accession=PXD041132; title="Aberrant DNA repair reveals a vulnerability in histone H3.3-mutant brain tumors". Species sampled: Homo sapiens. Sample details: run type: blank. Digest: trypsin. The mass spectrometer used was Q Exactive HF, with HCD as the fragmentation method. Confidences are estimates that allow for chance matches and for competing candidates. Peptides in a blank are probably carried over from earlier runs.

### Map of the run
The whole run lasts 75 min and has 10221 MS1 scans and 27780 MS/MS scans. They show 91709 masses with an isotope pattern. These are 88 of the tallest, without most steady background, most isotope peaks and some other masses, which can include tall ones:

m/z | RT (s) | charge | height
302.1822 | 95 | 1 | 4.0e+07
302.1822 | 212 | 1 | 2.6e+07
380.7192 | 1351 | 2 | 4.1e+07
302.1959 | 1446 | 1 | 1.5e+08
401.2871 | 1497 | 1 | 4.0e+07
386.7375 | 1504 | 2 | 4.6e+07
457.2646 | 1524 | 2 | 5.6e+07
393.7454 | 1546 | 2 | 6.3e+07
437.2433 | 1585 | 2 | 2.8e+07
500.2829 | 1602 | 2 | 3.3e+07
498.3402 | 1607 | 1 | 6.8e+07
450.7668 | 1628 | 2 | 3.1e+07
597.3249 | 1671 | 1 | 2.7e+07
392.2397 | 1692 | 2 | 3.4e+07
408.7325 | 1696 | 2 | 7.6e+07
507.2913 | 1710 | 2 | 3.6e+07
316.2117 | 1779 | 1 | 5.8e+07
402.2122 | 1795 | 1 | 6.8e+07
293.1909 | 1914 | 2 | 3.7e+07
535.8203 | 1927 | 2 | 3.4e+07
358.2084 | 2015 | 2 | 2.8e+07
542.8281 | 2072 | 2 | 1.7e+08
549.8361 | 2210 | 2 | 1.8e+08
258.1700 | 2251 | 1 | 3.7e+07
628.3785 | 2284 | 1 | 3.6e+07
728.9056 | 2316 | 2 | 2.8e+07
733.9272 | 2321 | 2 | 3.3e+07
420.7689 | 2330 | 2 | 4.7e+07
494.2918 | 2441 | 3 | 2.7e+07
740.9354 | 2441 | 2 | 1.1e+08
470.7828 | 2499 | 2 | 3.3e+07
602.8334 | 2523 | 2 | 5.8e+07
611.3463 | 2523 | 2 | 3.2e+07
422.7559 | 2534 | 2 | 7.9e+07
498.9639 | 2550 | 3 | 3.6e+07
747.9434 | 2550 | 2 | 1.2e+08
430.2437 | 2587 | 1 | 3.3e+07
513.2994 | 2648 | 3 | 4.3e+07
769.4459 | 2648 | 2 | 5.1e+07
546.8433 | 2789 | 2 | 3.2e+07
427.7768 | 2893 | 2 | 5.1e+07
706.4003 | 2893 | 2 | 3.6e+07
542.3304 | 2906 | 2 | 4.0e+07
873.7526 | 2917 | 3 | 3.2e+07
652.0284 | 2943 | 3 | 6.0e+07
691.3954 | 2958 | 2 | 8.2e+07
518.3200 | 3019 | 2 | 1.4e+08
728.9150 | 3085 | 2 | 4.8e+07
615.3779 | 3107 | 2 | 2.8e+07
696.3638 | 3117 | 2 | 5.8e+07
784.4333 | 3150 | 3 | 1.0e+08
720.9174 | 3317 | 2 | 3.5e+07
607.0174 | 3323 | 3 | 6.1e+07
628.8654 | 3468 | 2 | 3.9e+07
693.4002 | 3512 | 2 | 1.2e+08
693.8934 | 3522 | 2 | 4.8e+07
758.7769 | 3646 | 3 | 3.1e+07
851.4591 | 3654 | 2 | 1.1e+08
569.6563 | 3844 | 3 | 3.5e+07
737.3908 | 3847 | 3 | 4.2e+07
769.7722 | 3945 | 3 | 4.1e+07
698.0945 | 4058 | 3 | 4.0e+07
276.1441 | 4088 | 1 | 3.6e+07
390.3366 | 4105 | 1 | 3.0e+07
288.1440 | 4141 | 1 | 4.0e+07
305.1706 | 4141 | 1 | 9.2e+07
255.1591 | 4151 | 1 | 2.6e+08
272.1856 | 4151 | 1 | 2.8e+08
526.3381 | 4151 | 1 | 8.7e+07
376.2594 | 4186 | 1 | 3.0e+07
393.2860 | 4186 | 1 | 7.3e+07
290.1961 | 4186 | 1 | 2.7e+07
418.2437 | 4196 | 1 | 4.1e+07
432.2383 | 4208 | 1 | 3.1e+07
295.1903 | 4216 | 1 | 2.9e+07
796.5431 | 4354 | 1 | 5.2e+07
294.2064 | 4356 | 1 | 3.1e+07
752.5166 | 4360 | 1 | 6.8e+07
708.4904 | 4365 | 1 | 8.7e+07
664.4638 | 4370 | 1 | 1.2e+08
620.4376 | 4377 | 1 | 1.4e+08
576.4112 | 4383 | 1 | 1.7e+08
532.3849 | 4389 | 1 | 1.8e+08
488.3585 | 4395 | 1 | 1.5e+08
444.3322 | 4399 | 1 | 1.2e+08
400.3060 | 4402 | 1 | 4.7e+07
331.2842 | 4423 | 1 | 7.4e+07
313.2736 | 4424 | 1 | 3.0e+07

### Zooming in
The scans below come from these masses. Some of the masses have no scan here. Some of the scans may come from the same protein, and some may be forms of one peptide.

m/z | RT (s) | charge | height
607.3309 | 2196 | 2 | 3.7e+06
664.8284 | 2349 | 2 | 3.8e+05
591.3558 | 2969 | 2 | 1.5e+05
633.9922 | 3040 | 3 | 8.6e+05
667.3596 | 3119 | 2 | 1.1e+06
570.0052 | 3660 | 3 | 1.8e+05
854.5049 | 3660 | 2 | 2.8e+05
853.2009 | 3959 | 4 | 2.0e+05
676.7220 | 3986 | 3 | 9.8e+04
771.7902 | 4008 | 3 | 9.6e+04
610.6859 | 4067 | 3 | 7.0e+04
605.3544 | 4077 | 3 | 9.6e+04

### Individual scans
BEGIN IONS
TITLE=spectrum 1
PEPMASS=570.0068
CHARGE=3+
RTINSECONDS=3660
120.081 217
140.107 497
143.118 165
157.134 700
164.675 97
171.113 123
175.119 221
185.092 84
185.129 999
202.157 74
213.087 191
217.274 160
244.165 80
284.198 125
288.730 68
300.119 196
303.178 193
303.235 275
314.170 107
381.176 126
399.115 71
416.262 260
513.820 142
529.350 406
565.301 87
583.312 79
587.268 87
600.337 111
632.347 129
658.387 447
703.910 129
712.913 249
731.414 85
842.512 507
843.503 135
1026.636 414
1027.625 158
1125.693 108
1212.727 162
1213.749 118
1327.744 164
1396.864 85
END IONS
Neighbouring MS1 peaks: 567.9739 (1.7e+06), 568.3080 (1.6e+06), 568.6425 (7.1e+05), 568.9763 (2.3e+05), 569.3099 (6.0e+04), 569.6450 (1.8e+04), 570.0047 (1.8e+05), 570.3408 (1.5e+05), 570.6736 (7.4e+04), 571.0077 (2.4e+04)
Call: ALVPDSVK[+56.0262]K[+56.0262]ELLQR
Confidence: probable, 90%
Alternative assignments: none found
Source protein: Transcription and mRNA export factor ENY2 (ENY2, Q9NPA8)
Assigned peaks: a2 = 157.134, y1 = 175.119, int PD-CO = 185.092, b2 = 185.129, int PD = 213.087, b3 = 284.198, int PDS = 300.119, y2 = 303.178, int K[+56.0262]E = 314.170, y3 = 416.262, y7 2+ = 513.820, y4 = 529.350, b6-H2O = 565.301, b6 = 583.312, y5 = 658.387, y11-H2O 2+ = 703.910, y11 2+ = 712.913, y6 = 842.512, y7 = 1026.636, y8 = 1125.693, y9 = 1212.727, y10 = 1327.744

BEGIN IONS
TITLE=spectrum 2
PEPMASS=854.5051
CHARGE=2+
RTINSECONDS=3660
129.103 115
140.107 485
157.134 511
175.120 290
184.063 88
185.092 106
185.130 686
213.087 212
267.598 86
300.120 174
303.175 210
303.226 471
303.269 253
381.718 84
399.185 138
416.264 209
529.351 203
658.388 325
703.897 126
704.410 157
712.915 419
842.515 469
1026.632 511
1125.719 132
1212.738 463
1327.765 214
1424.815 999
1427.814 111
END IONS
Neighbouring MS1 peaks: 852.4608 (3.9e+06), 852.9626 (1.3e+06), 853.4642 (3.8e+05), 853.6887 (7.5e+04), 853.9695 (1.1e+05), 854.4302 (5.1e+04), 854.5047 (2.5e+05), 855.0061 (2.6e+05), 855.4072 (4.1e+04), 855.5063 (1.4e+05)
Same neutral mass as scan 1, at another charge and at about the same time. Shared peaks include that scan's y3, y4, y5, y6, y7, y9, y10 and y11 2+.
Call: ALVPDSVK[+56.0262]K[+56.0262]ELLQR
Confidence: probable, 90%
Alternative assignments: none found
Source protein: Transcription and mRNA export factor ENY2 (ENY2, Q9NPA8)
Assigned peaks: a2 = 157.134, y1 = 175.120, int PD-CO = 185.092, b2 = 185.130, int PD = 213.087, int PDS = 300.120, y2 = 303.175, y3 = 416.264, y4 = 529.351, y5 = 658.388, y11-H2O 2+ = 703.897, y11-NH3 2+ = 704.410, y11 2+ = 712.915, y6 = 842.515, y7 = 1026.632, y8 = 1125.719, y9 = 1212.738, y10 = 1327.765, y11 = 1424.815

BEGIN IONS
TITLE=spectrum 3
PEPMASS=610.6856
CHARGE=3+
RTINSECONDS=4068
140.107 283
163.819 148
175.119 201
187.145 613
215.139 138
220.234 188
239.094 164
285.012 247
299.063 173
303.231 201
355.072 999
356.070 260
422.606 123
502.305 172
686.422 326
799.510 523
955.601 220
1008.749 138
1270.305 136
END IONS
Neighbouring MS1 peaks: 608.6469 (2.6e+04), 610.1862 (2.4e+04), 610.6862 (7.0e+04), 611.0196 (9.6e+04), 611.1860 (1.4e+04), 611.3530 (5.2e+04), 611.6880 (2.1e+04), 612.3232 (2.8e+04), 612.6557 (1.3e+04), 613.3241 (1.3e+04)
Call: TLATDILM[+15.9949]GVLK[+56.0262]EVVR
Confidence: uncertain, 40%
Alternative assignments: none found
Source protein: ATP-dependent RNA helicase DHX15 (DHX15, O43143), if the peptide is right
Assigned peaks: y1 = 175.119, a2 = 187.145, b2 = 215.139, y4 = 502.305, y5 = 686.422, y6 = 799.510, y8 = 955.601

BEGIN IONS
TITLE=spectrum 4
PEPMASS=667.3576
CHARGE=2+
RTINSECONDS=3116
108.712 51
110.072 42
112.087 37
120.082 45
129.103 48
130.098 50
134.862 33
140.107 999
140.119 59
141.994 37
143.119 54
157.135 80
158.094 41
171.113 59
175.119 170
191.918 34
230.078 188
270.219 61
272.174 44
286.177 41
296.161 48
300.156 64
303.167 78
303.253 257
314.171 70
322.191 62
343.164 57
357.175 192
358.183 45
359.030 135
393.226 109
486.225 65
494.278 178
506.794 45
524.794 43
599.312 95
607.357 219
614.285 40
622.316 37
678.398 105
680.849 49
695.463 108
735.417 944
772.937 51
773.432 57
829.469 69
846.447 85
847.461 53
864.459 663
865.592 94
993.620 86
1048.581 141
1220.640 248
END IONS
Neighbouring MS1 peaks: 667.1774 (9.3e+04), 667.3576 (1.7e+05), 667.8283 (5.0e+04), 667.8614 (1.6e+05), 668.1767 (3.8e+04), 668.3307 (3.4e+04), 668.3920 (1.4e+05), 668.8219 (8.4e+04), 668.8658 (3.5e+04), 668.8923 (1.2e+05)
Call: IGDK[+56.0262]EGALTAFR
Confidence: probable, 90%
Alternative assignments: none found
Source protein: 26S proteasome non-ATPase regulatory subunit 6 (PSMD6, Q15008)
Assigned peaks: R-NH3 immonium = 112.087, F immonium = 120.082, a2 = 143.119, y1-NH3 = 158.094, b2 = 171.113, y1 = 175.119, int ALT = 286.177, int K[+56.0262]E-H2O = 296.161, int DK[+56.0262] = 300.156, int K[+56.0262]E = 314.171, y2 = 322.191, int GDK[+56.0262] = 357.175, y3 = 393.226, y4 = 494.278, y9 2+ = 524.794, b5 = 599.312, y5 = 607.357, y6 = 678.398, y7 = 735.417, y8-H2O = 846.447, y8 = 864.459, y9 = 1048.581, y11 = 1220.640

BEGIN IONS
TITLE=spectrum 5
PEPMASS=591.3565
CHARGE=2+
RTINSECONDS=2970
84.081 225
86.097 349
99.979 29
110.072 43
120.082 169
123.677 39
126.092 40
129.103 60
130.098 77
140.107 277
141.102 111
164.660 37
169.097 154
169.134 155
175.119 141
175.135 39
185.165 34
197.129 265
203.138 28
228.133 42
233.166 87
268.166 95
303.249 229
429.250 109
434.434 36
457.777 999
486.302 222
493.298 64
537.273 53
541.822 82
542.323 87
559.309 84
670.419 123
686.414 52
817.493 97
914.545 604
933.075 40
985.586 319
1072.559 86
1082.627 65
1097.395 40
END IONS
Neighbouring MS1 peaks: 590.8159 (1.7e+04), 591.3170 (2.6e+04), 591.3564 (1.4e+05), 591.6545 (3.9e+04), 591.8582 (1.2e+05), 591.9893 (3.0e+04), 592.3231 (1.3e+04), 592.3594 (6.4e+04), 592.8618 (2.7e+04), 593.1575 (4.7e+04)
Call: VPAPFK[+56.0262]PITR
Confidence: probable, 85%
Alternative assignments: none found
Source protein: Large ribosomal subunit protein uL16m (MRPL16, Q9NX20)
Assigned peaks: L/I immonium = 86.097, F immonium = 120.082, int PA-CO = 141.102, int PA = 169.097, a2 = 169.134, y1 = 175.119, b2 = 197.129, b3 = 268.166, int PFK[+56.0262] = 429.250, y7 2+ = 457.777, y4 = 486.302, y8 2+ = 493.298, y9 2+ = 541.822, y9 2+ 13C = 542.323, y5 = 670.419, y6 = 817.493, y7 = 914.545, y8 = 985.586, y9 = 1082.627

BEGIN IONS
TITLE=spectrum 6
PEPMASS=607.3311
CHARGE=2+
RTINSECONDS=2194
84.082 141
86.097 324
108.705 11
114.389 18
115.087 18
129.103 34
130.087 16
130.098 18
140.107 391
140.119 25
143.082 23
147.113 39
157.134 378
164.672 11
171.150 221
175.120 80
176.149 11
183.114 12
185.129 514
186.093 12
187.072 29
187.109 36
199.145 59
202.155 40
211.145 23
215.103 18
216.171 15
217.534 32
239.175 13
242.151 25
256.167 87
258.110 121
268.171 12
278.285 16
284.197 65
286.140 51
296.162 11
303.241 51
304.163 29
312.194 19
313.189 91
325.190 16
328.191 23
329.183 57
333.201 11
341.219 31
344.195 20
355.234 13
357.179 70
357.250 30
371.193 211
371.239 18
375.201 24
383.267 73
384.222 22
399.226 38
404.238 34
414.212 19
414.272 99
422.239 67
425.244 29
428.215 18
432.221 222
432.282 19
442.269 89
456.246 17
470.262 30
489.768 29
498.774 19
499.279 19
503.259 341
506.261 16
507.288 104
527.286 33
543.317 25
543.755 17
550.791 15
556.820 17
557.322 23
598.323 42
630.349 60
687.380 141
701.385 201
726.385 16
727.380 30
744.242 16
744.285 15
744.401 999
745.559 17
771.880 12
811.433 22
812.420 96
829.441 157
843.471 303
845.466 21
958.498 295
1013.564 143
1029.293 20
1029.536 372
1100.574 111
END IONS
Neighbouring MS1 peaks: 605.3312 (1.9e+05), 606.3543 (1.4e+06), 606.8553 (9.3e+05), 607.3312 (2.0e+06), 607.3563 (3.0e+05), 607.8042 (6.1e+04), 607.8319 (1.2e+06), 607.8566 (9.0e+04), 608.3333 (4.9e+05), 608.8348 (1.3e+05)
Call: LAADVGK[+56.0262]AGAER
Confidence: probable, 90%
Alternative assignments: none found
Source protein: ADP/ATP translocase 2 (SLC25A5, P05141)
Assigned peaks: L/I immonium = 86.097, int AA-CO = 115.087, int AA = 143.082, a2 = 157.134, y1 = 175.120, b2 = 185.129, int AD = 187.072, int DV-CO = 187.109, int DV = 215.103, int GK[+56.0262] = 242.151, b3 = 256.167, int AAD = 258.110, int ADV = 286.140, y2 = 304.163, int GK[+56.0262]A = 313.189, int VGK[+56.0262] = 341.219, y6 2+ = 344.195, int AADV = 357.179, b4 = 371.193, y3 = 375.201, y4-H2O = 414.212, y8 2+ = 422.239, y4 = 432.221, a5 = 442.269, int DVGK[+56.0262] = 456.246, b5 = 470.262, y5 = 503.259, y10-H2O 2+ = 506.261, b6 = 527.286, y11 2+ = 550.791, precursor-H2O 2+ = 598.323, y6 = 687.380, y7-H2O = 726.385, y7-NH3 = 727.380, y7 = 744.401, y8 = 843.471, y9 = 958.498, y10 = 1029.536, y11 = 1100.574

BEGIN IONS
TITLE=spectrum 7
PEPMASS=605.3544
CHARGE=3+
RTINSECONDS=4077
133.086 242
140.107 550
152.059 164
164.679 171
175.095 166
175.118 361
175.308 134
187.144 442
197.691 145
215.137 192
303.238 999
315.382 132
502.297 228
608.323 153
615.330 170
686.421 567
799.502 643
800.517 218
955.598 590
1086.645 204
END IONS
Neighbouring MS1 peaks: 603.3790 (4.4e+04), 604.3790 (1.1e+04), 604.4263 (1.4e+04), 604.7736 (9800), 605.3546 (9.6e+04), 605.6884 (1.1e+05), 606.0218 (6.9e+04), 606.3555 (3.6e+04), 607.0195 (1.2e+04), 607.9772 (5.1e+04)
Call: TLATDILMGVLK[+56.0262]EVVR
Confidence: probable, 90%
Alternative assignments: none found
Source protein: ATP-dependent RNA helicase DHX15 (DHX15, O43143)
Assigned peaks: y1 = 175.118, a2 = 187.144, b2 = 215.137, y4 = 502.297, b6 = 615.330, y5 = 686.421, y6 = 799.502, y8 = 955.598, y9 = 1086.645

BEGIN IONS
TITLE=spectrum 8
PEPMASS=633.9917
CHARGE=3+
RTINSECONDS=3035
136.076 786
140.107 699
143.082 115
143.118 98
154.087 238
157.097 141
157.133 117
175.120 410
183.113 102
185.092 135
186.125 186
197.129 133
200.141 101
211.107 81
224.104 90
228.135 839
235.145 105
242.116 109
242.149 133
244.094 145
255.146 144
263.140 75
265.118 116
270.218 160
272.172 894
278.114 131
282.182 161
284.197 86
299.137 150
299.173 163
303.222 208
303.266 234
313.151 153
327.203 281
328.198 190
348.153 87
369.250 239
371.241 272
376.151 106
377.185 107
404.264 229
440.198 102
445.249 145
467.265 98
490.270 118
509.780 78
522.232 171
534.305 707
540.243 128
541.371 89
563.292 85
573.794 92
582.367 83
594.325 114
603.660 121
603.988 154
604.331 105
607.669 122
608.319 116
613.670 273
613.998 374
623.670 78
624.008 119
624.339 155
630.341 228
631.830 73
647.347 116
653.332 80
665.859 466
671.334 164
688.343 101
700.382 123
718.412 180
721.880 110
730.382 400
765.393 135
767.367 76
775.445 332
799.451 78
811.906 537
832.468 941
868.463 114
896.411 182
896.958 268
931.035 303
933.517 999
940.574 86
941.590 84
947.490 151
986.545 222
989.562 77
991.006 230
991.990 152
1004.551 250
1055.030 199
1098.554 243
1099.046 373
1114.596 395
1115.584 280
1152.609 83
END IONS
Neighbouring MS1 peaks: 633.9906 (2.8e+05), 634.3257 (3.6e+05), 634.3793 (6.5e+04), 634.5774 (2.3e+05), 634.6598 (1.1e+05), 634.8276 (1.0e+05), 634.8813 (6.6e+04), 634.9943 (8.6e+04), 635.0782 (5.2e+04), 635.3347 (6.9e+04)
Call: INVYYNEATGGK[+56.0262]YVPR
Confidence: probable, 90%
Alternative assignments: none found
Source protein: Tubulin beta-4B chain (TUBB4B, P68371)
Assigned peaks: Y immonium = 136.076, y1 = 175.120, y3 2+ = 186.125, a2 = 200.141, b2-NH3 = 211.107, b2 = 228.135, y2-NH3 = 255.146, y2 = 272.172, int GGK[+56.0262] = 299.173, b3 = 327.203, y3 = 371.241, int NVY = 377.185, y8 2+ = 467.265, b4 = 490.270, y4 = 534.305, int NVYY = 540.243, b5 = 653.332, b6 = 767.367, y6 = 775.445, y7 = 832.468, b7 = 896.411, y8 = 933.517, y9-H2O = 986.545, y9 = 1004.551, y10-H2O = 1115.584

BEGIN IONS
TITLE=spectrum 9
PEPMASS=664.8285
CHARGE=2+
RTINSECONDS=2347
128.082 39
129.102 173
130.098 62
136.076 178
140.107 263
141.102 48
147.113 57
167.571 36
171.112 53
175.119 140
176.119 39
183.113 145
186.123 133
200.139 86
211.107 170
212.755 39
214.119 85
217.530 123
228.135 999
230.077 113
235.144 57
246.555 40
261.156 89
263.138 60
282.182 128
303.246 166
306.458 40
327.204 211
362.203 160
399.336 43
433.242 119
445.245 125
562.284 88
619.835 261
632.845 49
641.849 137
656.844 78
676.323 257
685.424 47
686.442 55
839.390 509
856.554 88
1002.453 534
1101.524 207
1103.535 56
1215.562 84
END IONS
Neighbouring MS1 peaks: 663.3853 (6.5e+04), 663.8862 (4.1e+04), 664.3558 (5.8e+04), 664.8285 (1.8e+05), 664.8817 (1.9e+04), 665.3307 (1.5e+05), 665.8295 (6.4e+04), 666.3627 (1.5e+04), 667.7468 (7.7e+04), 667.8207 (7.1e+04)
Against scan 8, this peptide measures about 571.31 Da lighter. Shared peaks include that scan's b2 and b3. Moved by the same mass: that scan's y7 to 261.156 (y3 here), y8 to 362.203 (y4 here), y9 to 433.242 (y5 here).
Call: INVYYNEATGGK
Confidence: secure, 99%
Alternative assignments: none found
Source protein: Tubulin beta-4B chain (TUBB4B, P68371)
Assigned peaks: y1-H2O = 129.102, Y immonium = 136.076, y1 = 147.113, y2-H2O = 186.123, a2 = 200.139, b2-NH3 = 211.107, int NV = 214.119, b2 = 228.135, int VY-CO = 235.144, y3 = 261.156, int VY = 263.138, b3 = 327.204, y4 = 362.203, y5 = 433.242, y6 = 562.284, y7 = 676.323, y8 = 839.390, y9 = 1002.453, y10 = 1101.524, y11 = 1215.562

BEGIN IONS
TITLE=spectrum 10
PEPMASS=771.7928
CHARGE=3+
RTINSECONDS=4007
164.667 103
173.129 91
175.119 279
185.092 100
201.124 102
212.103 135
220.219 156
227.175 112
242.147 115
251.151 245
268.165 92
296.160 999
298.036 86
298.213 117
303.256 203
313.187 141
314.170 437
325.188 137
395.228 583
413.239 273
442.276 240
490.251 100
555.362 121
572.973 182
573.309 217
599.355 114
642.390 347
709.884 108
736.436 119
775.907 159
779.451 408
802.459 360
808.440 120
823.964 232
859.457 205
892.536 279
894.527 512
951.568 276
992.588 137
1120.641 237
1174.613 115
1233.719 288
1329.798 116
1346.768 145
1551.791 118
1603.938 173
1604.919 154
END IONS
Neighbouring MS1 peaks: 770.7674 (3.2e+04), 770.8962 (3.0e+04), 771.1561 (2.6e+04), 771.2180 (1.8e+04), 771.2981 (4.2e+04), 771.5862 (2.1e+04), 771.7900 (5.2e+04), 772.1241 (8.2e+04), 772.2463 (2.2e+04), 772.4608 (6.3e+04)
Call: EK[+56.0262]VIK[+56.0262]GAEILEVLHSLPAVR
Confidence: probable, 90%
Alternative assignments: none found
Source protein: 26S proteasome non-ATPase regulatory subunit 6 (PSMD6, Q15008)
Assigned peaks: int SL-CO = 173.129, y1 = 175.119, int SL = 201.124, int IL = 227.175, int K[+56.0262]G = 242.147, int LH = 251.151, int PAV = 268.165, b2-H2O = 296.160, int IK[+56.0262] = 298.213, y6-NH3 2+ = 313.187, b2 = 314.170, b3-H2O = 395.228, b3 = 413.239, y4 = 442.276, y5 = 555.362, y6 = 642.390, y7 = 779.451, y15 2+ = 802.459, y8 = 892.536, y16 2+ = 894.527, y10 = 1120.641, y11 = 1233.719, y12-NH3 = 1329.798, y15 = 1603.938

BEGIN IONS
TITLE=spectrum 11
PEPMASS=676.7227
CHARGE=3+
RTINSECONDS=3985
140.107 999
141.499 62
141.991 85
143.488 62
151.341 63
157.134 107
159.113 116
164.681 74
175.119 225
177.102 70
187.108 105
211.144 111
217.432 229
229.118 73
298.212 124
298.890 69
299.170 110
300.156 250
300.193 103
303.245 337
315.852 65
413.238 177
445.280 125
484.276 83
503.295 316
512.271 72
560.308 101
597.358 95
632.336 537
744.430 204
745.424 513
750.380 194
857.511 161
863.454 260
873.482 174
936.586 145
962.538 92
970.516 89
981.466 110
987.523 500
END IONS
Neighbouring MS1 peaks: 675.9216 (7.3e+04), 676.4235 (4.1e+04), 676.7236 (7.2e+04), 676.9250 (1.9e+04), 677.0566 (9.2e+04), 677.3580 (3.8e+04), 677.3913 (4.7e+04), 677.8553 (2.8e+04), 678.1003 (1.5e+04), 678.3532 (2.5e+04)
Call: LK[+56.0262]DLAFLK[+56.0262]NQLESLQR
Confidence: probable, 85%
Alternative assignments: none found
Source protein: SLC35A4 upstream open reading frame protein (SLC35A4, L0R6Q1)
Assigned peaks: y1 = 175.119, int DL = 229.118, b2 = 298.212, int K[+56.0262]N = 299.170, int K[+56.0262]D = 300.156, b3 = 413.238, int FLK[+56.0262] = 445.280, int K[+56.0262]DLA = 484.276, y4 = 503.295, b5 = 597.358, y5 = 632.336, b6 = 744.430, y6 = 745.424, b7 = 857.511, y7 = 873.482, y8 = 987.523

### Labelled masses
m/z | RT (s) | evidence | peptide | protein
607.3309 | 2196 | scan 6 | LAADVGK[+56.0262]AGAER | SLC25A5
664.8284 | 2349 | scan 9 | INVYYNEATGGK | TUBB4B
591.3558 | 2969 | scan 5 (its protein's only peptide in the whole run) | VPAPFK[+56.0262]PITR | MRPL16 (rests on one peptide)
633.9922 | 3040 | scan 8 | INVYYNEATGGK[+56.0262]YVPR | TUBB4B
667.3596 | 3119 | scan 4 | IGDK[+56.0262]EGALTAFR | PSMD6
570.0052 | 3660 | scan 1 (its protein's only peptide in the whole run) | ALVPDSVK[+56.0262]K[+56.0262]ELLQR | ENY2 (rests on one peptide)
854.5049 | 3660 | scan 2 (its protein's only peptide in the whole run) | ALVPDSVK[+56.0262]K[+56.0262]ELLQR | ENY2 (rests on one peptide)
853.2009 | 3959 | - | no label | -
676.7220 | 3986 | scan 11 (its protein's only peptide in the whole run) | LK[+56.0262]DLAFLK[+56.0262]NQLESLQR | SLC35A4 (rests on one peptide)
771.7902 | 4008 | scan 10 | EK[+56.0262]VIK[+56.0262]GAEILEVLHSLPAVR | PSMD6
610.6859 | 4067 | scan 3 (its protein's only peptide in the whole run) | TLATDILM[+15.9949]GVLK[+56.0262]EVVR (only a guess) | DHX15, if the peptide is right (rests on one peptide)
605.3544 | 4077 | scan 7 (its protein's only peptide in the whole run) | TLATDILMGVLK[+56.0262]EVVR | DHX15 (rests on one peptide)

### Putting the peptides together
- Scans 4 and 10: 2 peptides of 26S proteasome non-ATPase regulatory subunit 6 (PSMD6, Q15008). These scans cover residues 114-125 and 238-257 of its 389 residues.
- Scans 8 and 9: 2 peptides of Tubulin beta-4B chain (TUBB4B, P68371). These scans cover residues 47-62 of its 445 residues.